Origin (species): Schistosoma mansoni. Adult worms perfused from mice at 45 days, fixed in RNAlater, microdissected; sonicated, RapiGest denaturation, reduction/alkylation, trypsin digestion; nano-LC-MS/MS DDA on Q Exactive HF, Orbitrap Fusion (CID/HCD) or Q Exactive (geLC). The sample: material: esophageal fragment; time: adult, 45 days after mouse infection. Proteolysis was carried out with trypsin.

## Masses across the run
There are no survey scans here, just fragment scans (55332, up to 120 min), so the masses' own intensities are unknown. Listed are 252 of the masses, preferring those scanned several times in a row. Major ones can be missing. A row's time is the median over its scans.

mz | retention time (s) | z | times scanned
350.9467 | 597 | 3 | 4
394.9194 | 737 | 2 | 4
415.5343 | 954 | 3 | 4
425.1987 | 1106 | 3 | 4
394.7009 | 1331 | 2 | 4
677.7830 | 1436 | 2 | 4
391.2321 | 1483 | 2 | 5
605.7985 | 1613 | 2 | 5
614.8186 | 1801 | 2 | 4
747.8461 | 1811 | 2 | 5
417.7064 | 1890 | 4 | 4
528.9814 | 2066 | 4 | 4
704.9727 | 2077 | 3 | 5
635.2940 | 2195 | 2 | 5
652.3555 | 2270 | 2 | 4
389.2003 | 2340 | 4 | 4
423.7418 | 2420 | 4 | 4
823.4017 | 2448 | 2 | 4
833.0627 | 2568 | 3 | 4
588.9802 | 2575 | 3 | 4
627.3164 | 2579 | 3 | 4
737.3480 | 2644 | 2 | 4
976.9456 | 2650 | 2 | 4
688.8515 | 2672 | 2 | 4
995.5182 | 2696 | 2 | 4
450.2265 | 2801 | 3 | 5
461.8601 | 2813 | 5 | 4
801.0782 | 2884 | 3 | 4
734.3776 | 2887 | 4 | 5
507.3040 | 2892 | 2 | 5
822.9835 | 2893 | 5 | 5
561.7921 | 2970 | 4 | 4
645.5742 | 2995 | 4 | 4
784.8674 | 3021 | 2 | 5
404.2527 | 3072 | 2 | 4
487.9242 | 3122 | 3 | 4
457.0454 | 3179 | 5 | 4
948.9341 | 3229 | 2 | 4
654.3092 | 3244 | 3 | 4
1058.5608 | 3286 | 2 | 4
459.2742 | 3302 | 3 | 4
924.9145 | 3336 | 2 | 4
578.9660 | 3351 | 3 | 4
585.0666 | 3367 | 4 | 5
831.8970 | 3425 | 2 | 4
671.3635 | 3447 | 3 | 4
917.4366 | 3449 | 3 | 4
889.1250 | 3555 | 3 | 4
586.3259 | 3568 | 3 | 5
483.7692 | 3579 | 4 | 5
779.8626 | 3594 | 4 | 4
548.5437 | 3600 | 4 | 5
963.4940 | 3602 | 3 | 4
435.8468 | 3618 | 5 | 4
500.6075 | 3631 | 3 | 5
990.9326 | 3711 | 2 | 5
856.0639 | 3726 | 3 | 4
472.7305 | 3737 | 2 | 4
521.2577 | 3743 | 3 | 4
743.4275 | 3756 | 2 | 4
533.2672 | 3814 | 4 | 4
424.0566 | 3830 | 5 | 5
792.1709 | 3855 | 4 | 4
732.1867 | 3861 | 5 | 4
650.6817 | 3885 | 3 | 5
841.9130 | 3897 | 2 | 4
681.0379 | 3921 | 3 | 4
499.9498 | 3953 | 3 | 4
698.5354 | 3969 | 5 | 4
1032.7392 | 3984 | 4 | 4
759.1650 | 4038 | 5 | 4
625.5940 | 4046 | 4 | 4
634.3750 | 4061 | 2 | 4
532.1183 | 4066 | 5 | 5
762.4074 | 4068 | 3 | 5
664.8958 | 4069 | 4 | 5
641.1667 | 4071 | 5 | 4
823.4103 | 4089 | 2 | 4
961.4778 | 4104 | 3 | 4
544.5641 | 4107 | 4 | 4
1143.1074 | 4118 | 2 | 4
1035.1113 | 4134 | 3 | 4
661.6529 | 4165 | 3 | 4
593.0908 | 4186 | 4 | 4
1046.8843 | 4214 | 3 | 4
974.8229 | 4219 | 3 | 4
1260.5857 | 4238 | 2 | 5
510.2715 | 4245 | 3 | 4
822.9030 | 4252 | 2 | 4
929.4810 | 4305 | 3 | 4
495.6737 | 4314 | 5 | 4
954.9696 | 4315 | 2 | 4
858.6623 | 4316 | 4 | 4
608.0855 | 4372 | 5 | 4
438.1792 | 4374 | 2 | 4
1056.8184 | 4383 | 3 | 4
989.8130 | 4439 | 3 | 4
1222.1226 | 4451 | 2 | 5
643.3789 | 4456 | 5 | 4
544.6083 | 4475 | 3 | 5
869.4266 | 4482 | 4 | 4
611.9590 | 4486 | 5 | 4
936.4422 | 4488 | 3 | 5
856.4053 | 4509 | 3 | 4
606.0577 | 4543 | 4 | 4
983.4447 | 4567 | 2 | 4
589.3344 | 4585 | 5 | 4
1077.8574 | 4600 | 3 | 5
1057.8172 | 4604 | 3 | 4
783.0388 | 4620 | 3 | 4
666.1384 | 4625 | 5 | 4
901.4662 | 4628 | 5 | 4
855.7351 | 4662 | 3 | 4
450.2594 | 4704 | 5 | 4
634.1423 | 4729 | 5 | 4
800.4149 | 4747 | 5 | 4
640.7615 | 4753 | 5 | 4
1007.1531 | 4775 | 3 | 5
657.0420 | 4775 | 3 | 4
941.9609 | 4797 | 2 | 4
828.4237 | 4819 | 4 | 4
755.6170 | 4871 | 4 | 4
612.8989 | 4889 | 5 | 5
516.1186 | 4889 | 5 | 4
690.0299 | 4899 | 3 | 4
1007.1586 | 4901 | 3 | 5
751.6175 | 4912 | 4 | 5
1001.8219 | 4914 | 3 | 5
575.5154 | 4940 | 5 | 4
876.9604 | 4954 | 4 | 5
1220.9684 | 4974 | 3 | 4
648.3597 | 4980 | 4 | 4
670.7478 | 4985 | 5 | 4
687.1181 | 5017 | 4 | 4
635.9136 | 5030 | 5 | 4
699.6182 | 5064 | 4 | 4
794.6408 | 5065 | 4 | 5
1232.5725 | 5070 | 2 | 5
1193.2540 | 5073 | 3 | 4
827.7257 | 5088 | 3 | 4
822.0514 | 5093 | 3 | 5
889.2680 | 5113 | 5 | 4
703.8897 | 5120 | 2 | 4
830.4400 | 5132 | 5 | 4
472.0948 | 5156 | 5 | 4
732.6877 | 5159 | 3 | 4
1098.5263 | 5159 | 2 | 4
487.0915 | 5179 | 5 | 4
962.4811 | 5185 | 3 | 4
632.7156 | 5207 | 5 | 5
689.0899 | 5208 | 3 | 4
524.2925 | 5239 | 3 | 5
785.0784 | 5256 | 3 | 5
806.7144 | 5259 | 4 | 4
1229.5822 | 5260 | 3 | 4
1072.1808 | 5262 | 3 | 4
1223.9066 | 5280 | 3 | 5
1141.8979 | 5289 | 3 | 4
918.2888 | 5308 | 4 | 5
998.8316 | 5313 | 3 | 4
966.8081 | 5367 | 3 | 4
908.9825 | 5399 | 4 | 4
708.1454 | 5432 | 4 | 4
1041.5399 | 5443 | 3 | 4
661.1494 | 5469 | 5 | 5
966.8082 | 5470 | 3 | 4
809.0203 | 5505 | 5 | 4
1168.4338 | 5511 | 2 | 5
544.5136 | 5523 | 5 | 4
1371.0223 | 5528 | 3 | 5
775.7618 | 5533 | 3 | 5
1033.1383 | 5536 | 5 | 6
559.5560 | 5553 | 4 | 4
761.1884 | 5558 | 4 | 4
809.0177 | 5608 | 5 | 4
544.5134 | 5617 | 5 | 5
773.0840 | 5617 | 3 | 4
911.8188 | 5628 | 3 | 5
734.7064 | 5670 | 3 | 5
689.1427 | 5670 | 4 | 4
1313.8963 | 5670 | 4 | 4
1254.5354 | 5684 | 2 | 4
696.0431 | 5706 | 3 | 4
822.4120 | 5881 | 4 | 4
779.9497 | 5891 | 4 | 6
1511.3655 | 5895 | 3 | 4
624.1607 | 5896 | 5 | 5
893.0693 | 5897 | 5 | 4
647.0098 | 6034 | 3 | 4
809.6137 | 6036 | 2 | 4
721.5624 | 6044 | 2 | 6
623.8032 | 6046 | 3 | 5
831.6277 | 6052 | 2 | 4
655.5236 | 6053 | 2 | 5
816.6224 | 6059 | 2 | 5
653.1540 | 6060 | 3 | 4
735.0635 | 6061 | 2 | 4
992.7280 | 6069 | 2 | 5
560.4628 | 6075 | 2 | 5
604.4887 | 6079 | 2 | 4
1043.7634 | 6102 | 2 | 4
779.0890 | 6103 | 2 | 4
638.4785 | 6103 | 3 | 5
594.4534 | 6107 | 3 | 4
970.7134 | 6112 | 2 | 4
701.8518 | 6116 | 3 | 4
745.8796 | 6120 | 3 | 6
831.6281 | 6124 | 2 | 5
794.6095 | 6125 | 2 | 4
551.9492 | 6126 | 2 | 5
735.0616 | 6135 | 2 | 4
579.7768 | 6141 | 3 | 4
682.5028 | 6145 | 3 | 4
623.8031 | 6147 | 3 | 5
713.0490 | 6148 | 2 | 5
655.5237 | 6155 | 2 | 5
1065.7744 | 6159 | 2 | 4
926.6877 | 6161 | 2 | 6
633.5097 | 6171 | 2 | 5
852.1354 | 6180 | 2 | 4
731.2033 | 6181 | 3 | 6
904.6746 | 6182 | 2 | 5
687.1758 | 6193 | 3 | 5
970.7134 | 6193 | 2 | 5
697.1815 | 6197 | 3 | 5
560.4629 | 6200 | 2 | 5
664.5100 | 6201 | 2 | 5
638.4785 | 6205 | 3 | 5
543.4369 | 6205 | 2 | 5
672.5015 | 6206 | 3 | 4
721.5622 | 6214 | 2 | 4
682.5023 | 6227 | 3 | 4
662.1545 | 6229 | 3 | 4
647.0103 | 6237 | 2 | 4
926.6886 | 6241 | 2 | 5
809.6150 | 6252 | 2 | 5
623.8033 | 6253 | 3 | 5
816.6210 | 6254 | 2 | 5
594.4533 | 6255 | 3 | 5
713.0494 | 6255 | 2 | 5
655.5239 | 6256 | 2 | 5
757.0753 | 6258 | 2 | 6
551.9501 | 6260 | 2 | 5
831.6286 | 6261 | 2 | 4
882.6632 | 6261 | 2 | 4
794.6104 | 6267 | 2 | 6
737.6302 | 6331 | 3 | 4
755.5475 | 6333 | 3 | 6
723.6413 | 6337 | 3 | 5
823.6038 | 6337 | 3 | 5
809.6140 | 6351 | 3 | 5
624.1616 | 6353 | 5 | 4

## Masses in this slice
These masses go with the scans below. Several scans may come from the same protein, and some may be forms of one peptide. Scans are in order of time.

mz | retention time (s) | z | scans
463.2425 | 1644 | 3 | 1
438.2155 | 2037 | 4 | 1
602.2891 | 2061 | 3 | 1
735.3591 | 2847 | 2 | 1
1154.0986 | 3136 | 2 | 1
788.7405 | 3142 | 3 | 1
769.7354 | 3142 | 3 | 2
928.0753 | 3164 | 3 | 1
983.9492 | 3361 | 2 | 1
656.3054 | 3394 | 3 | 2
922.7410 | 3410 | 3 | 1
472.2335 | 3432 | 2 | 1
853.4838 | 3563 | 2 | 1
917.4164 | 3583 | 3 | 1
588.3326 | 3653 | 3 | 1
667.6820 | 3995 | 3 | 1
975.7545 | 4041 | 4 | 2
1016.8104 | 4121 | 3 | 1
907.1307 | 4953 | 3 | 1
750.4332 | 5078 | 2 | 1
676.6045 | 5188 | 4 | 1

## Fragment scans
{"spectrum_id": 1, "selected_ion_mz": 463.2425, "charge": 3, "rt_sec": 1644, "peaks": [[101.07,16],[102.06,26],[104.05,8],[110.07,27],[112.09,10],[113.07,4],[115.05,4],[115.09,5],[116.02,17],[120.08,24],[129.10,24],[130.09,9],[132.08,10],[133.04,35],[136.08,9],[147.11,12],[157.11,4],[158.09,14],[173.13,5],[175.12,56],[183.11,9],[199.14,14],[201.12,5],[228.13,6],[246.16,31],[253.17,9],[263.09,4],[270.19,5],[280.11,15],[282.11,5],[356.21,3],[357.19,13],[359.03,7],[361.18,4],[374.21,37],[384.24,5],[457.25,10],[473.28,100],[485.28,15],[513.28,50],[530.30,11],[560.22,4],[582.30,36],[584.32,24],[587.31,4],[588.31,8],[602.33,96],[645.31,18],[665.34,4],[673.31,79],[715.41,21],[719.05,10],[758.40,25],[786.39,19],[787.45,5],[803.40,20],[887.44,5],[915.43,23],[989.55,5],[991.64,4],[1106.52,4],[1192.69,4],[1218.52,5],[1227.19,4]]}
Explained peaks:
y1 +R	175.12
y2 +A	246.16
y3 +Q	374.21
y4 +V	473.28
y5 +E	602.33
y6 +L	715.41
b2 +LR	270.19
b3 +N	384.24
b4 +E	513.28
b5 +C[+57.0215]	673.31
b6 +L	786.39
b7 +E	915.43
y1-18	157.11
y1-17	158.09
y3-18	356.21
y3-17	357.19
y5-18	584.32
b2-17	253.17
a4	485.28
a5	645.31
a6	758.40
a7	887.44
int(VQ)	228.13
imm. Q	101.07
imm. E	102.06
imm. R-17	112.09
imm. C(cam)	133.04
Shortlist:
* LRNEC[+57.0215]LEVQAR | confident, 99%
Protein: Tropomyosin, putative (G4LV43)

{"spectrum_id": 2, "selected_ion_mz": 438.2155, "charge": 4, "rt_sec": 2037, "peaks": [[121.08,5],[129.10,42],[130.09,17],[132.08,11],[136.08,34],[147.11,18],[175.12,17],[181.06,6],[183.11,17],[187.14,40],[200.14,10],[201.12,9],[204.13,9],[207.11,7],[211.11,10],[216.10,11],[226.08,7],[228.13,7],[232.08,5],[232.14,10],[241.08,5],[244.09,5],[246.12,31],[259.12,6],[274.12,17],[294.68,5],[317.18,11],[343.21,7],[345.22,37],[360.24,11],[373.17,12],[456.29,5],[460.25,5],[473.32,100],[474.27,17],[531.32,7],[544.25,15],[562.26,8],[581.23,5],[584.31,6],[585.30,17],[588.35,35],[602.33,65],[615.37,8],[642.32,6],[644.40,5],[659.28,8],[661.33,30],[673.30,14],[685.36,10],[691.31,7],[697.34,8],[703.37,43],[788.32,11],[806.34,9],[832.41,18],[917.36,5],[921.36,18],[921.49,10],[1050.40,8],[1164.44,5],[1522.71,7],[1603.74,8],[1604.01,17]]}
Explained peaks:
y1 +K	147.11
y2 +G	204.13
y3 +R	360.24
y4 +L	473.32
y5 +D	588.35
y5^2+	294.68
y6 +D	703.37
y7 +E	832.41
y11^2+	697.34
y12 +E	1522.71
b2 +LN	228.13
b13	1603.74
y1-18	129.10
y1-17	130.09
y3-17	343.21
y4-17	456.29
y6-18	685.36
b2-17	211.11
a2	200.14
int(EFRE)	562.26
Shortlist:
* LNEFREEEDDLRGK | confident, 99%
Protein: Tropomyosin, putative (G4LV43)

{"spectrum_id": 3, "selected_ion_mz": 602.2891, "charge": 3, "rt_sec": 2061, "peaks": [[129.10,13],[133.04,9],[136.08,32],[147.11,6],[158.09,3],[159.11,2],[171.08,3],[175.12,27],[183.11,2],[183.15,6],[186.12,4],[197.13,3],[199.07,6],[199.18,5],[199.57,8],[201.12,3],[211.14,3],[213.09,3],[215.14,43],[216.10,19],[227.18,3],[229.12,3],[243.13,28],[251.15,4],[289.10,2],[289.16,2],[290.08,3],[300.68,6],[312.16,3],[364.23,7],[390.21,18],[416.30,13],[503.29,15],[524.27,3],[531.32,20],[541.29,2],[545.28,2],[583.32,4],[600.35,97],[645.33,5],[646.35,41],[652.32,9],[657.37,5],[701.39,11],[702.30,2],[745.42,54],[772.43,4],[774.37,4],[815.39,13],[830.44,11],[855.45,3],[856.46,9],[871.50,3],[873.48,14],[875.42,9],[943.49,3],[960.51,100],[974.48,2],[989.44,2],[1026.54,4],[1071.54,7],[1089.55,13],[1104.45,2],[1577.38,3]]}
Explained peaks:
y1 +R	175.12
y2 +N	289.16
y3 +T	390.21
y4 +L	503.29
y5 +P	600.35
y5^2+	300.68
y6 +T	701.39
y7 +E	830.44
b2 +II	227.18
b3 +H	364.23
b4 +C[+57.0215]	524.27
b5 +Q	652.32
b6 +Y	815.39
b8 +C[+57.0215]E	1104.45
y1-17	158.09
y5-17	583.32
a2	199.18
imm. C(cam)	133.04
imm. Y	136.08
Shortlist:
* IIHC[+57.0215]QYC[+57.0215]ETPLTNR | confident, 99%
Protein: Protein yippee-like (c18726_g1_i1, A0A146MHE5)
Apparently also in the isolation window: IDVTEAEAQAR (2+, m/z 601.81): b2 229.12, y6 645.33, y7 774.37, y8 875.42, y9 974.48

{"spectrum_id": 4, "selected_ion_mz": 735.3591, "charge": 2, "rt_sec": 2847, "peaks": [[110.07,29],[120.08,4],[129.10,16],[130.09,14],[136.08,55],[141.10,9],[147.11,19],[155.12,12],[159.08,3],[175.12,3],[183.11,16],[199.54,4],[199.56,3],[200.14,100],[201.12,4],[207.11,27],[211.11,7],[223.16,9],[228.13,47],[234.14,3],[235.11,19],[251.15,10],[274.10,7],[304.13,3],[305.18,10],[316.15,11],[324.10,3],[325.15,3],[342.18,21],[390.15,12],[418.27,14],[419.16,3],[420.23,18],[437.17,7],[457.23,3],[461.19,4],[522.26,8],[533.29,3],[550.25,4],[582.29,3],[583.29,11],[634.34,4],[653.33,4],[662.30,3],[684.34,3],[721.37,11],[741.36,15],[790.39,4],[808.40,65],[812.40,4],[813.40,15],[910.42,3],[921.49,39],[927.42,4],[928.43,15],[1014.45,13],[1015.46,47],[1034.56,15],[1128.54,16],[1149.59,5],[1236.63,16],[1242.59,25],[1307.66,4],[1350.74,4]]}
Explained peaks:
y1 +K	147.11
y3 +C[+57.0215]I	420.23
y4 +Y	583.29
y5 +T	684.34
y6 +G	741.36
y7 +A	812.40
y8 +D	927.42
y9 +S	1014.45
b2 +NI	228.13
b3 +N	342.18
y1-18	129.10
y1-17	130.09
b2-17	211.11
b3-17	325.15
a2	200.14
int(SDA)	274.10
int(LSD)	316.15
imm. Y	136.08
y7 iso1	813.40
y8 iso1	928.43
y9 iso1	1015.46
Shortlist:
* NINLSDAGTYC[+57.0215]IK as its M+1 isotope | probable, 90%

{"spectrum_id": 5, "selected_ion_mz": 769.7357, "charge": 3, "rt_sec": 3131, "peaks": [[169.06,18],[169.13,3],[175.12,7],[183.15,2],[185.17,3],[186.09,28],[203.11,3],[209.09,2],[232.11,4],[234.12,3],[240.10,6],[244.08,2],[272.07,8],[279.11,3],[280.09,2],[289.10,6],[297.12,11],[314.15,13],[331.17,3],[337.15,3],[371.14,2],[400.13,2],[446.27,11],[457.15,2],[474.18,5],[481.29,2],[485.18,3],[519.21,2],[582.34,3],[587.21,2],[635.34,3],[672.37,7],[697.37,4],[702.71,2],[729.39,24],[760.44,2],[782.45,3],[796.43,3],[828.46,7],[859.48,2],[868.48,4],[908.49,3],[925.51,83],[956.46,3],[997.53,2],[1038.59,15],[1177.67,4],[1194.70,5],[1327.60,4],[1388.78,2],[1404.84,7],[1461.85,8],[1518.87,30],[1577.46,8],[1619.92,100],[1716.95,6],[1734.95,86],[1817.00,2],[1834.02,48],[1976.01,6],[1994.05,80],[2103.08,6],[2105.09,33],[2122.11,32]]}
Explained peaks:
y1 +R	175.12
y4 +TLG	446.27
y6 +PE	672.37
y7 +G	729.39
y8 +V	828.46
y9 +P	925.51
y10 +I	1038.59
y11 +R	1194.70
y13 +PI	1404.84
y14 +G	1461.85
y15 +G	1518.87
y16 +T	1619.92
y17 +D	1734.95
y18 +V	1834.02
y19 +C[+57.0215]	1994.05
y19^2+	997.53
y20 +Q	2122.11
b2 +GQ	186.09
b3 +Q	314.15
b4 +C[+57.0215]	474.18
y9-17	908.49
y11-17	1177.67
y17-18	1716.95
y18-17	1817.00
y20-17	2105.09
b2-17	169.06
b3-17	297.12
b4-17	457.15
int(QC[+57.0215])	289.10
Shortlist:
* GQQC[+57.0215]VDTGGPIRIPVGPETLGR | confident, 99%
Protein: ATP synthase subunit beta (A0A3Q0KEM2)

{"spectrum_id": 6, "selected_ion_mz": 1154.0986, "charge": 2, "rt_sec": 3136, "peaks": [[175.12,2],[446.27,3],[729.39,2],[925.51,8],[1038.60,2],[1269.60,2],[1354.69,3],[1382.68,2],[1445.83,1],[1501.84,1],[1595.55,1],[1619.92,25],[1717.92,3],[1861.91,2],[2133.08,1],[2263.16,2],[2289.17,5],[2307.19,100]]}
The same neutral mass as scan 5, at another charge and at about the same time. The peaks in common include scan 5's y1, y4, y7, y9, y10 and y16.
Explained peaks:
y1 +R	175.12
y4 +TLG	446.27
y7 +GPE	729.39
y9 +PV	925.51
y10 +I	1038.60
y16	1619.92
b12	1269.60
b13 +I	1382.68
b18	1861.91
b21 +TLG	2133.08
y15-17	1501.84
y17-17	1717.92
a13	1354.69
parent	2307.19
Shortlist:
* GQQC[+57.0215]VDTGGPIRIPVGPETLGR | probable, 90%
Protein: ATP synthase subunit beta (A0A3Q0KEM2)

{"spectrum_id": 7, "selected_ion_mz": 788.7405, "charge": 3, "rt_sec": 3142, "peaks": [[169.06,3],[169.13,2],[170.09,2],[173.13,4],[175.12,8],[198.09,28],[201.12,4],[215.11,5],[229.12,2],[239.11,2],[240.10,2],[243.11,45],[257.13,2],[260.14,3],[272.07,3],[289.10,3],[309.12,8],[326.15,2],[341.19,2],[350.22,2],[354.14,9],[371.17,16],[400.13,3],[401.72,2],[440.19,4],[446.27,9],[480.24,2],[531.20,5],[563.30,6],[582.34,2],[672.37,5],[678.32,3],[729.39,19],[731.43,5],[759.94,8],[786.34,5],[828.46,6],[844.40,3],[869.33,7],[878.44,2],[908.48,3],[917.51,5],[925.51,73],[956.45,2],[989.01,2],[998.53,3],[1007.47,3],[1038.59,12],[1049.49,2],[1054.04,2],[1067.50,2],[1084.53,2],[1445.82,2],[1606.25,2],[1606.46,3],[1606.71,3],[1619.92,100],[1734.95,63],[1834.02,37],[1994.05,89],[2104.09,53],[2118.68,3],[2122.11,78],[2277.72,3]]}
Compared with scan 5, this peptide measures about 57.01 Da heavier. Recurring here: scan 5's y8, y9, y10, y16, y17, y18, y19 and y20. Shifted by that mass: scan 5's b2 to 243.11, b3 to 371.17, b4 to 531.20.
Explained peaks:
y1 +R	175.12
y4 +TLG	446.27
y6 +PE	672.37
y7 +G	729.39
y8 +V	828.46
y9 +P	925.51
y10 +I	1038.59
y14^2+	731.43
y15^2+ +G	759.94
y16 +T	1619.92
y17 +D	1734.95
y18 +V	1834.02
y18^2+	917.51
y19 +C[+57.0215]	1994.05
y20 +Q	2122.11
b2 +[+57.0215]-GQ	243.11
b3 +Q	371.17
b4 +C[+57.0215]	531.20
y9-17	908.48
y19-17^2+	989.01
y20-18	2104.09
b3-17	354.14
a2	215.11
int(QQ)	257.13
int(QC[+57.0215])	289.10
int(PVGPE)	480.24
Shortlist:
* [+57.0215]-GQQC[+57.0215]VDTGGPIRIPVGPETLGR | likely, 75%
Protein: ATP synthase subunit beta (A0A3Q0KEM2), if the peptide is right

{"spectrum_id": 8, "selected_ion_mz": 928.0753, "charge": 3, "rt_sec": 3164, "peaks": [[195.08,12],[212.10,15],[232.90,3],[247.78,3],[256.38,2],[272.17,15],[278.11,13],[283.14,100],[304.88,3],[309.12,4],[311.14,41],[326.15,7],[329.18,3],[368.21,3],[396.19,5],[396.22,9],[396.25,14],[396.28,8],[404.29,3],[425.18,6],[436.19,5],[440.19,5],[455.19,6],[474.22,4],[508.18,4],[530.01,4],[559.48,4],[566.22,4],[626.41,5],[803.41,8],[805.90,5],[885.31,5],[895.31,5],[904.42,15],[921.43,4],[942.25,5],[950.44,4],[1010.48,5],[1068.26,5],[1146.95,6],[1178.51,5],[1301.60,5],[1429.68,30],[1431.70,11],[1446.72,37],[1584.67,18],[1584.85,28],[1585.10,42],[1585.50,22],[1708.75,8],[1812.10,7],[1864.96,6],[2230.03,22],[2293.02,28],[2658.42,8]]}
Explained peaks:
y2 +PR	272.17
y12	1446.72
b2 +FY	311.14
b3 +N	425.18
y12-17	1429.68
a2	283.14
int(NPN)	326.15
int(NPNN)	440.19
int(PNNE)	455.19
Shortlist:
* FYNPNNEM[+15.9949]M[+15.9949]YPGEENLMFTRPR | possible, 60%
Protein: Secreted protein (G4VFV9), if the peptide is right

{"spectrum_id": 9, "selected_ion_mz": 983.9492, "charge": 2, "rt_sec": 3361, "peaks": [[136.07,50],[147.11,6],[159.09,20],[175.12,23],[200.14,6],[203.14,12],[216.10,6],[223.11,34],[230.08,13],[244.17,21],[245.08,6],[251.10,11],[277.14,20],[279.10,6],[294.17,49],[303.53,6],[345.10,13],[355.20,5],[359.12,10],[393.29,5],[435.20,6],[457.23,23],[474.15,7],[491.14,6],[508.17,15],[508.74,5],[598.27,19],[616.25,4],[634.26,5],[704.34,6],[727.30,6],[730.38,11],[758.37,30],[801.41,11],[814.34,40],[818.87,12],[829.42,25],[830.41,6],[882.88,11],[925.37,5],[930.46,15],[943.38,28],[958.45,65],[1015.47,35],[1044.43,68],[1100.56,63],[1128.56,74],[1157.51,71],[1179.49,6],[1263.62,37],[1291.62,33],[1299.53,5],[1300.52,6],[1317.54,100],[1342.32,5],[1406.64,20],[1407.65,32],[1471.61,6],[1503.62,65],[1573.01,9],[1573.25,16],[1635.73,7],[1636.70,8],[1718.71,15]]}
Explained peaks:
y2 +LA	203.14
b2 +HR	294.17
b3 +Y	457.23
b6 +PGF	758.37
b7 +A	829.42
b8 +E	958.45
b9 +G	1015.47
b10 +L	1128.56
b11 +Y	1291.62
b12 +D	1406.64
b14 +ND	1635.73
b15^2+ +E	882.88
b2-17	277.14
a6	730.38
a7	801.41
a8	930.46
a10	1100.56
a11	1263.62
int(DND)	345.10
int(NDE)	359.12
int(DNDE)	474.15
int(YDND)	508.17
imm. Y	136.07
b12 iso1	1407.65
Shortlist:
* HRYPGFAEGLYDNDELA | confident, 99%
Protein: Secreted protein (G4VFV9)

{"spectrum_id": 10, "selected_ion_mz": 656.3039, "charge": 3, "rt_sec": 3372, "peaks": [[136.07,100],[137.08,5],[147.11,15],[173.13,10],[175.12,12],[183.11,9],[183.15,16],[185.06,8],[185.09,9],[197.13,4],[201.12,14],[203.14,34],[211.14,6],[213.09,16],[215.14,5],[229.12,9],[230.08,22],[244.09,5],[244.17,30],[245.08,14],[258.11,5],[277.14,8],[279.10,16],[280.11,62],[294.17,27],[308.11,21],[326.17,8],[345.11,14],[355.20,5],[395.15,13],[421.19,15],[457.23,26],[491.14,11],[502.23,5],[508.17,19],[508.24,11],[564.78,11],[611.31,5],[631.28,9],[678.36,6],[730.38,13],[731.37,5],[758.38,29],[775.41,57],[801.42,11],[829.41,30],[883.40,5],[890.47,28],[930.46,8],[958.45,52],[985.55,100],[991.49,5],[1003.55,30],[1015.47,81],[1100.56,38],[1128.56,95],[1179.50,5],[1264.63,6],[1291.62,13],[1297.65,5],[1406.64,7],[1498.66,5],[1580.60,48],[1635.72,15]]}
The same neutral mass as scan 9, at another charge and at about the same time. The peaks in common include scan 9's b7, b8, b9, b10, b11, b12, b14 and y2.
Explained peaks:
y2 +LA	203.14
b2 +HR	294.17
b3 +Y	457.23
b3^2+	229.12
b5 +PG	611.31
b6 +F	758.38
b7 +A	829.41
b8 +E	958.45
b9 +G	1015.47
b9^2+	508.24
b10 +L	1128.56
b10^2+	564.78
b11 +Y	1291.62
b12 +D	1406.64
b14 +ND	1635.72
b2-17	277.14
a6	730.38
a7	801.42
a8	930.46
a10	1100.56
int(AEG)	258.11
int(DND)	345.11
int(PGFAE)	502.23
int(YDND)	508.17
Shortlist:
* HRYPGFAEGLYDNDELA | confident, 99%
Protein: Secreted protein (G4VFV9)

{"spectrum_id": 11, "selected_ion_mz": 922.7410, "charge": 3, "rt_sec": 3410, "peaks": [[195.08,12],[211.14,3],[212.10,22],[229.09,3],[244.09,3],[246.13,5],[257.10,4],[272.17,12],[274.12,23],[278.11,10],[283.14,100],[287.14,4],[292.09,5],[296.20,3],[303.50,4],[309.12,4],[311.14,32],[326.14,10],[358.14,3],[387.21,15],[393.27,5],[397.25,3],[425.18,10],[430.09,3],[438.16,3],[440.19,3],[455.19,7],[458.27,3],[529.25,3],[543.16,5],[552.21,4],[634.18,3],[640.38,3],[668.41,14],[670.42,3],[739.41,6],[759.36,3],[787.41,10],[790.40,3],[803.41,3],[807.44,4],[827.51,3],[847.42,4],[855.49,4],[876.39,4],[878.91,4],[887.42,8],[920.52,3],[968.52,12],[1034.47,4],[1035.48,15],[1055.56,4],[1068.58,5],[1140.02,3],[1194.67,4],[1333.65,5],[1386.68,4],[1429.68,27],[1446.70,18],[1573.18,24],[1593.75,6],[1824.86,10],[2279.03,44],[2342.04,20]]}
Explained peaks:
y2 +PR	272.17
y6	807.44
y7 +L	920.52
y12	1446.70
y14^2+ +M[+15.9949]Y	878.91
y19	2342.04
b2 +FY	311.14
b3 +N	425.18
y6-17	790.40
y12-17	1429.68
a2	283.14
int(NPN)	326.14
int(NNE)	358.14
int(NPNN)	440.19
int(PNNE)	455.19
Shortlist:
* FYNPNNEMM[+15.9949]YPGEENLMFTRPR | likely, 80%
* FYNPNNEM[+15.9949]MYPGEENLMFTRPR | unlikely, 5%
Too few site-determining ions to place the modification firmly.
Protein: Secreted protein (G4VFV9)
Apparently also in the isolation window: IRPTTAPIGGTAGFEVQVDGQPLPSVR (3+, m/z 921.83): y4 458.27, b6 640.38, y6 668.41, y9 968.52

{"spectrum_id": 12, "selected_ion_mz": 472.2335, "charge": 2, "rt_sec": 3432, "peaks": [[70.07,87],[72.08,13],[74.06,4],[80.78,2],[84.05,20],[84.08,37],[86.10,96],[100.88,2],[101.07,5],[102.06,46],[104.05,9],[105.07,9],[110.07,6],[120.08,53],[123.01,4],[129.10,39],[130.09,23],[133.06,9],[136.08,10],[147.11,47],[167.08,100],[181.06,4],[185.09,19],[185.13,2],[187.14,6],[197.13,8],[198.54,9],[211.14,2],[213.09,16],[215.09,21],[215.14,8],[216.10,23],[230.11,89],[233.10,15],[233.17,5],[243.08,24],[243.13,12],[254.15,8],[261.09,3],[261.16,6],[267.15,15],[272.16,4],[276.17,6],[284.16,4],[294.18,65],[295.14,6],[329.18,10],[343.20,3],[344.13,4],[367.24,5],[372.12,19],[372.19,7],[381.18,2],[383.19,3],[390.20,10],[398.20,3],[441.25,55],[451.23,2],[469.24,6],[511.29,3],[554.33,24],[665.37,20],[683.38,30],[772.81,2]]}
Explained peaks:
y1 +K	147.11
y2 +F	294.18
y3 +F	441.25
y4 +L	554.33
y5 +E	683.38
b2 +EM	261.09
y1-18	129.10
y1-17	130.09
y2-18	276.17
y5-18	665.37
b2-18	243.08
b3-18	372.12
a1	102.06
a2	233.10
int(EL-28)	215.14
int(LF-28)	233.17
int(EL)	243.13
int(LF)	261.16
int(FF-28)	267.15
int(FF)	295.14
int(ELF-18)	372.19
int(ELF)	390.20
imm. E-18	84.05
imm. K-17	84.08
imm. L/I	86.10
imm. M	104.05
imm. F	120.08
Shortlist:
* EMELFFK | confident, 99%
Protein: Tropomyosin, putative (G4LV43)

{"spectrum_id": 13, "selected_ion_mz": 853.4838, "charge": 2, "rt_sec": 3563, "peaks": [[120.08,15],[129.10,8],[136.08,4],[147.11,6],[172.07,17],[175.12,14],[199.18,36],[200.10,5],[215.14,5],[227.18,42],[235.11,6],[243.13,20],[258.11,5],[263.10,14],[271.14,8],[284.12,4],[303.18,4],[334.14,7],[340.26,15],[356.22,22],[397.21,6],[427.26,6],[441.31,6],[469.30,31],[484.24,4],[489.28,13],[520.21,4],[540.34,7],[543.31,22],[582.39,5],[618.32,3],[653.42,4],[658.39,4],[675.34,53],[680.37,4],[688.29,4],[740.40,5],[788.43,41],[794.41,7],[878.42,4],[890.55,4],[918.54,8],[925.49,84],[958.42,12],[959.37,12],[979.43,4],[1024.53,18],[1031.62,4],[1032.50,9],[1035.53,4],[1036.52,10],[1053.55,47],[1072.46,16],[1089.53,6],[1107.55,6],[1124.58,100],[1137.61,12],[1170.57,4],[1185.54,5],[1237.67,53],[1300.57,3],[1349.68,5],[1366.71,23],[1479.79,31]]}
Explained peaks:
y1 +R	175.12
y4 +NTV	489.28
y5 +E	618.32
y6 +G	675.34
y7 +L	788.43
y8 +H	925.49
y9 +Q	1053.55
y10 +A	1124.58
y11 +I	1237.67
y12 +E	1366.71
y13 +L	1479.79
y13^2+	740.40
b2 +LI	227.18
b3 +L	340.26
b4 +E	469.30
b5 +I	582.39
b6 +A	653.42
b8 +QH	918.54
b9 +L	1031.62
y9-18	1035.53
y9-17	1036.52
y10-17	1107.55
y12-17	1349.68
a2	199.18
a4	441.31
a8	890.55
int(AQ)	200.10
int(LE-28)	215.14
int(LE)	243.13
int(ILE)	356.22
int(LEIA)	427.26
Shortlist:
* LILEIAQHLGENTVR | confident, 99%
Protein: ATP synthase subunit beta (A0A3Q0KEM2)

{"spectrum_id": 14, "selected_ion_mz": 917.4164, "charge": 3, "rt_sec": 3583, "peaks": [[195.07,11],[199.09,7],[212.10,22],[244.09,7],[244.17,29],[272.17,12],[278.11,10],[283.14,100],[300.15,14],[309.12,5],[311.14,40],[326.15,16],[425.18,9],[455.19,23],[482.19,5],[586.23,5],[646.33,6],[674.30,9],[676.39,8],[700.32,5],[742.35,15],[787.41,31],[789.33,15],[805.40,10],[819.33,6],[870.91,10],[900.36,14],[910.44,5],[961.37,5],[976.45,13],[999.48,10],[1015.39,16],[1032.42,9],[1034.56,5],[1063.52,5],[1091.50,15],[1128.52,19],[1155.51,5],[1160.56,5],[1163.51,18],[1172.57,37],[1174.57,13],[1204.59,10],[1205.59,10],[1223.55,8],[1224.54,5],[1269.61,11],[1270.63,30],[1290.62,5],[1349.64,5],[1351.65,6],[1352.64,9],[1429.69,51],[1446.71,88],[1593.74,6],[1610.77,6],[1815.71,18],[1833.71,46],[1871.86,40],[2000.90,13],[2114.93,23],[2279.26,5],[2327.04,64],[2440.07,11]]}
Explained peaks:
y2 +PR	272.17
y5 +FTR	676.39
y8 +NLM	1034.56
y11 +GEE	1349.64
y12 +P	1446.71
y13^2+ +Y	805.40
y14^2+ +M	870.91
y15 +M	1871.86
y16 +E	2000.90
y17 +N	2114.93
y19^2+ +PN	1163.51
y20 +N	2440.07
b2 +FY	311.14
b3 +N	425.18
y12-17	1429.69
a2	283.14
int(NP)	212.10
int(NE)	244.09
int(YN)	278.11
int(NPN)	326.15
int(PNNE)	455.19
int(PNNEM)	586.23
Shortlist:
* FYNPNNEMMYPGEENLMFTRPR | probable, 90%
Protein: Secreted protein (G4VFV9)

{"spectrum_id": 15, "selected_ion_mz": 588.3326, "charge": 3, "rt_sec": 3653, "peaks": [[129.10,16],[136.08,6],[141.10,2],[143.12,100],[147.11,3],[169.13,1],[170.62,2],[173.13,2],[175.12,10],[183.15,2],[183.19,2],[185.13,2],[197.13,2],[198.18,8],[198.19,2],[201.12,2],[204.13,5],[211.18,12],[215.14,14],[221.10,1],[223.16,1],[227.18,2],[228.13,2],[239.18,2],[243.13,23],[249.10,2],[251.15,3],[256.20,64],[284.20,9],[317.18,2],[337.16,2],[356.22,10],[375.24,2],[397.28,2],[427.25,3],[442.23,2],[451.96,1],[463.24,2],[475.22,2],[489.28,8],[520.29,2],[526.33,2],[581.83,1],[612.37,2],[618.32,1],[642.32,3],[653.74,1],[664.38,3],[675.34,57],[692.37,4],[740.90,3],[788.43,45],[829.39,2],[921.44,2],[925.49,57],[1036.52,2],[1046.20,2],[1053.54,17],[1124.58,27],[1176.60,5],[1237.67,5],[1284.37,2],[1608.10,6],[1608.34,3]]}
Against scan 13, the neutral mass is about 57.02 Da heavier. The peaks in common include scan 13's y4, y5, y6, y7, y8, y9, y10 and y11. Shifted by that mass: that scan's b2 to 284.20, b3 to 397.28, b4 to 526.33.
Explained peaks:
y1 +R	175.12
y3 +TV	375.24
y4 +N	489.28
y5 +E	618.32
y6 +G	675.34
y7 +L	788.43
y8 +H	925.49
y8^2+	463.24
y9 +Q	1053.54
y10 +A	1124.58
y11 +I	1237.67
b2 +[+57.0215]-LI	284.20
b3 +L	397.28
b4 +E	526.33
y9-17	1036.52
a1	143.12
a2	256.20
int(TV-28)	173.13
int(IA)	185.13
int(TV)	201.12
int(LE-28)	215.14
int(HL-28)	223.16
int(IL)	227.18
int(LE)	243.13
int(HL)	251.15
int(AQH)	337.16
int(ILE)	356.22
int(LEIA)	427.25
int(EIAQ)	442.23
Shortlist:
* [+57.0215]-LILEIAQHLGENTVR | likely, 70%
Protein: ATP synthase subunit beta (A0A3Q0KEM2), if the peptide is right

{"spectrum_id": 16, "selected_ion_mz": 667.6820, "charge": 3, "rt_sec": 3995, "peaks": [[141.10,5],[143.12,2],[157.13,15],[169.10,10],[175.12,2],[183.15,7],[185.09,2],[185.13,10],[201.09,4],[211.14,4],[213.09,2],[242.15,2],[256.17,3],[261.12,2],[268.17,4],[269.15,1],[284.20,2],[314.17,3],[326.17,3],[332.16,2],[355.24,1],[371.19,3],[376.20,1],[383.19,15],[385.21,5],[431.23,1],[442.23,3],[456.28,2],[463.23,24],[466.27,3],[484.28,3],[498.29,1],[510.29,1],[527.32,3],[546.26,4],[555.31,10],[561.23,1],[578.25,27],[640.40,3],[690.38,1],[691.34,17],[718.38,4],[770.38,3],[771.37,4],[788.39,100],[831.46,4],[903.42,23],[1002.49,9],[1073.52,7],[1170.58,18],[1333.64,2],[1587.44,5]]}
Explained peaks:
y1 +R	175.12
y3 +NS	376.20
y4 +S	463.23
y5 +D	578.25
y6 +L	691.34
y7 +P	788.39
y8 +D	903.42
y9 +V	1002.49
y10 +A	1073.52
y11 +P	1170.58
y12 +Y	1333.64
b2 +AI	185.13
b3 +A	256.17
b4 +E	385.21
b5 +L	498.29
b6 +G	555.31
b8 +IY	831.46
y5-17	561.23
y7-18	770.38
y7-17	771.37
a2	157.13
a6	527.32
int(PA)	169.10
int(PL-28)	183.15
int(DP-28)	185.09
int(AE)	201.09
int(PL)	211.14
int(DP)	213.09
int(YP)	261.12
int(PAV)	268.17
int(LGI)	284.20
int(IAE)	314.17
int(DPL)	326.17
int(YPA)	332.16
int(AELG)	371.19
int(PAVD)	383.19
int(GIYP)	431.23
Shortlist:
* AIAELGIYPAVDPLDSNSR | confident, 99%
Protein: ATP synthase subunit beta (A0A3Q0KEM2)

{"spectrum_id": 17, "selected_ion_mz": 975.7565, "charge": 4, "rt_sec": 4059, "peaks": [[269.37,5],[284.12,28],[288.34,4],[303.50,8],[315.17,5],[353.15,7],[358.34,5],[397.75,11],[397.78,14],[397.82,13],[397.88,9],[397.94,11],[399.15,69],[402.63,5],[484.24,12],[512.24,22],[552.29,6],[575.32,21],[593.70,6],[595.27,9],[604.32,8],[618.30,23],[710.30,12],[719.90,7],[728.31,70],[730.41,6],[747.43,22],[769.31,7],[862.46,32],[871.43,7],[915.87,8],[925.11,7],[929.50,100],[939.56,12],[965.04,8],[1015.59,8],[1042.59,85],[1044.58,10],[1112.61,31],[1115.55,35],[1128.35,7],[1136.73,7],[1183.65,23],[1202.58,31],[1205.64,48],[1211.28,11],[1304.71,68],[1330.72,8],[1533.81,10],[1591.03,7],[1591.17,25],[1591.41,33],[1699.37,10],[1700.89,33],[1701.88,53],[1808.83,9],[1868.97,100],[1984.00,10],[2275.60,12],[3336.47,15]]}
Explained peaks: none made
Shortlist: no peptide assigned

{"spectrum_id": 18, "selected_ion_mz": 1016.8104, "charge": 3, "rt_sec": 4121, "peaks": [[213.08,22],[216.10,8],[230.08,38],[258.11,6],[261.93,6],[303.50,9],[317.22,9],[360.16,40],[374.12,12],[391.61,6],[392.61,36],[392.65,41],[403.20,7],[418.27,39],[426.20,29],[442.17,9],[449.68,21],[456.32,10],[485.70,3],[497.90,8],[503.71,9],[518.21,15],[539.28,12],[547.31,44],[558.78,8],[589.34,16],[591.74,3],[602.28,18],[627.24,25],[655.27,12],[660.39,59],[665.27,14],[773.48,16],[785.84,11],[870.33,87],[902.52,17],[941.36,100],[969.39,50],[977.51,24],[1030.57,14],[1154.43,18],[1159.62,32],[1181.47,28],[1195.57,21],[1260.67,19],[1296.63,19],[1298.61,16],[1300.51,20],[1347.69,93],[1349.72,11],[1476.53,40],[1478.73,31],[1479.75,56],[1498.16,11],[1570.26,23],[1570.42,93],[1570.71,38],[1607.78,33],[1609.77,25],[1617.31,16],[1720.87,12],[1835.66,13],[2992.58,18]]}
Explained peaks:
y3 +GIK	317.22
y4 +T	418.27
y5 +E	547.31
y6 +L	660.39
y7 +I	773.48
y8 +E	902.52
y9 +Q	1030.57
y10 +E	1159.62
y11 +T	1260.67
y12 +S	1347.69
y14 +EM	1607.78
y15 +I	1720.87
b5	518.21
b6 +H	655.27
b8^2+ +QD	449.68
b9 +A	969.39
b11 +PD	1181.47
b14^2+ +FIE	785.84
int(PDF)	360.16
int(PDFIE)	602.28
Shortlist:
* M[+15.9949]MS[-18.0106]GIHQDAPDFIEMSTEQEILETGIK | possible, 60%
* MM[+15.9949]S[-18.0106]GIHQDAPDFIEMSTEQEILETGIK | unlikely, 15%
* M[+15.9949]MSGIHQD[-18.0106]APDFIEMSTEQEILETGIK | unlikely, 10%
Too few site-determining ions to place the modification firmly.
Protein: ATP synthase subunit beta (A0A3Q0KEM2)

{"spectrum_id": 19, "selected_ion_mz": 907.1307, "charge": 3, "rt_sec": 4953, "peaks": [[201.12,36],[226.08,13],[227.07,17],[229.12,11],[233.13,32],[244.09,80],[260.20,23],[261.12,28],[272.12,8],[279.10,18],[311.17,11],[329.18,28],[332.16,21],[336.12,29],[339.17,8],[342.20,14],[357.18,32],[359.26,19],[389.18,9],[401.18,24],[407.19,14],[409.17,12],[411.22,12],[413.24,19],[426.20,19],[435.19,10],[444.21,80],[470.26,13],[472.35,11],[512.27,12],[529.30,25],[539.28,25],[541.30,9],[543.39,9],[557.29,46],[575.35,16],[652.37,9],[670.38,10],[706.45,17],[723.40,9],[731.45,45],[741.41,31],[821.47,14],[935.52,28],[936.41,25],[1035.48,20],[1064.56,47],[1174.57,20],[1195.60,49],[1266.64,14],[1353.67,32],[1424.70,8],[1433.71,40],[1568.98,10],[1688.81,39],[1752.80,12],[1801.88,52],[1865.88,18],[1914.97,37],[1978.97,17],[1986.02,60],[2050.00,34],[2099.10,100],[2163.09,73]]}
Explained peaks:
y5	575.35
y6 +R	731.45
y12	1433.71
y15 +GM[+15.9949]D	1752.80
y16 +L	1865.88
y17 +I	1978.97
y18 +A	2050.00
y19 +I	2163.09
b2 +SL	201.12
b3 +Q	329.18
b4 +D	444.21
b5 +I	557.29
b6 +I	670.38
b7 +A	741.41
y10-17	1174.57
y15-64	1688.81
y16-64	1801.88
y17-64	1914.97
y18-64	1986.02
y19-64	2099.10
b3-18	311.17
b4-18	426.20
b5-18	539.28
b6-18	652.37
b7-18	723.40
a5	529.30
int(DII)	342.20
int(LQD)	357.18
int(DIIA)	413.24
int(LQDI)	470.26
Shortlist:
* SLQDIIAILGM[+15.9949]DELSEEDRLTVSR | probable, 90%
Protein: ATP synthase subunit beta (A0A3Q0KEM2)

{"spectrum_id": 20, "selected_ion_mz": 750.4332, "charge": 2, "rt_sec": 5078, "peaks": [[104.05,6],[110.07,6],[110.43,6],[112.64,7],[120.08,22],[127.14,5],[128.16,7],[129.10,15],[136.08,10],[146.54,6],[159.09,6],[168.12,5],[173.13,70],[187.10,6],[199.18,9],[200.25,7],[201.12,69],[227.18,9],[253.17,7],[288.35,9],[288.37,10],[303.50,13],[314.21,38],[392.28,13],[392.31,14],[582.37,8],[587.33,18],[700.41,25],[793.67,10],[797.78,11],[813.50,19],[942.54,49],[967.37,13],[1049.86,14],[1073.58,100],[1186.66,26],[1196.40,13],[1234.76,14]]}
Explained peaks:
y5	587.33
y6 +I	700.41
y7 +L	813.50
y8 +E	942.54
y9 +M	1073.58
y10 +I	1186.66
b2 +TV	201.12
b3 +L	314.21
a2	173.13
int(LI-28)	199.18
int(LI)	227.18
imm. M	104.05
Shortlist:
* TVLIMELINNVAR[+14.0157] | probable, 85%
Protein: ATP synthase subunit beta (A0A3Q0KEM2)

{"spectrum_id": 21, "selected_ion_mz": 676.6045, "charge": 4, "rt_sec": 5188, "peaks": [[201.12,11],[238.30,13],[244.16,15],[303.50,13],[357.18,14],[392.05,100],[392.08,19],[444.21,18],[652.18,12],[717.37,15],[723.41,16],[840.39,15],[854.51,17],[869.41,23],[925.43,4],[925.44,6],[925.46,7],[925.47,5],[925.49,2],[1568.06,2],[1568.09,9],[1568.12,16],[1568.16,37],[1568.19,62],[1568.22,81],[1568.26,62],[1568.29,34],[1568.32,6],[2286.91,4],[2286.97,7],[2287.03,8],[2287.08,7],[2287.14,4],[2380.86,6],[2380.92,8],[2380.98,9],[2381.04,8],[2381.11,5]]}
Explained peaks:
y12^2+	717.37
y16^2+	925.46
b2 +SL	201.12
b4 +QD	444.21
b8	854.51
b7-18	723.41
Shortlist:
* SLQDIIAILGMDELSEEDRLTVSR | possible, 60%
Protein: ATP synthase subunit beta (A0A3Q0KEM2), if the peptide is right

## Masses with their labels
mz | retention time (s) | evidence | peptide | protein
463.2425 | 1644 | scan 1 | LRNEC[+57.0215]LEVQAR | Tropomyosin, putative (G4LV43)
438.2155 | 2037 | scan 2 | LNEFREEEDDLRGK | Tropomyosin, putative (G4LV43)
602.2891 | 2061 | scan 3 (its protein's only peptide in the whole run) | IIHC[+57.0215]QYC[+57.0215]ETPLTNR | Protein yippee-like (A0A146MHE5) (rests on one peptide)
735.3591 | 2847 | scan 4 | NINLSDAGTYC[+57.0215]IK as its M+1 isotope | -
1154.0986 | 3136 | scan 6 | GQQC[+57.0215]VDTGGPIRIPVGPETLGR | ATP synthase subunit beta (A0A3Q0KEM2)
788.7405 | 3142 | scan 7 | [+57.0215]-GQQC[+57.0215]VDTGGPIRIPVGPETLGR (uncertain) | ATP synthase subunit beta (A0A3Q0KEM2), if the peptide is right
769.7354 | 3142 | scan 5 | GQQC[+57.0215]VDTGGPIRIPVGPETLGR | ATP synthase subunit beta (A0A3Q0KEM2)
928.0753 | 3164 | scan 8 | FYNPNNEM[+15.9949]M[+15.9949]YPGEENLMFTRPR (uncertain) | Secreted protein (G4VFV9), if the peptide is right
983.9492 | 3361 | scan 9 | HRYPGFAEGLYDNDELA | Secreted protein (G4VFV9)
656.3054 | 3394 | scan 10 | HRYPGFAEGLYDNDELA | Secreted protein (G4VFV9)
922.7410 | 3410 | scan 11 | FYNPNNEMM[+15.9949]YPGEENLMFTRPR (site uncertain) | Secreted protein (G4VFV9)
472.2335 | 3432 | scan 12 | EMELFFK | Tropomyosin, putative (G4LV43)
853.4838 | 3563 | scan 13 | LILEIAQHLGENTVR | ATP synthase subunit beta (A0A3Q0KEM2)
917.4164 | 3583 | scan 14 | FYNPNNEMMYPGEENLMFTRPR | Secreted protein (G4VFV9)
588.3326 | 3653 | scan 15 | [+57.0215]-LILEIAQHLGENTVR (uncertain) | ATP synthase subunit beta (A0A3Q0KEM2), if the peptide is right
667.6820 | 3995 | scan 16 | AIAELGIYPAVDPLDSNSR | ATP synthase subunit beta (A0A3Q0KEM2)
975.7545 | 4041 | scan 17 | unassigned | -
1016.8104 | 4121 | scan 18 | M[+15.9949]MS[-18.0106]GIHQDAPDFIEMSTEQEILETGIK (site uncertain) | ATP synthase subunit beta (A0A3Q0KEM2)
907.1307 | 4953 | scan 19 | SLQDIIAILGM[+15.9949]DELSEEDRLTVSR | ATP synthase subunit beta (A0A3Q0KEM2)
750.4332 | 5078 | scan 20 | TVLIMELINNVAR[+14.0157] | ATP synthase subunit beta (A0A3Q0KEM2)
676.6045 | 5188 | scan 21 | SLQDIIAILGMDELSEEDRLTVSR (uncertain) | ATP synthase subunit beta (A0A3Q0KEM2), if the peptide is right

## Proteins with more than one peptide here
- Scans 1, 2 and 12: 3 peptides of Tropomyosin, putative (G4LV43). These scans cover residues 8-21, 109-119 and 230-236 of its 241 residues.
- Scans 5, 6, 13, 16, 18, 19 and 20: 6 peptides of ATP synthase subunit beta (A0A3Q0KEM2). These scans cover residues 84-98, 111-132, 151-177, 202-214, 377-395 and 422-445 of its 517 residues. Scans 7, 15 and 21 may belong here too.
- Scans 9, 10, 11 and 14: 2 peptides of Secreted protein (G4VFV9). These scans cover residues 42-63 and 69-85 of its 87 residues. Scan 8 may belong here too.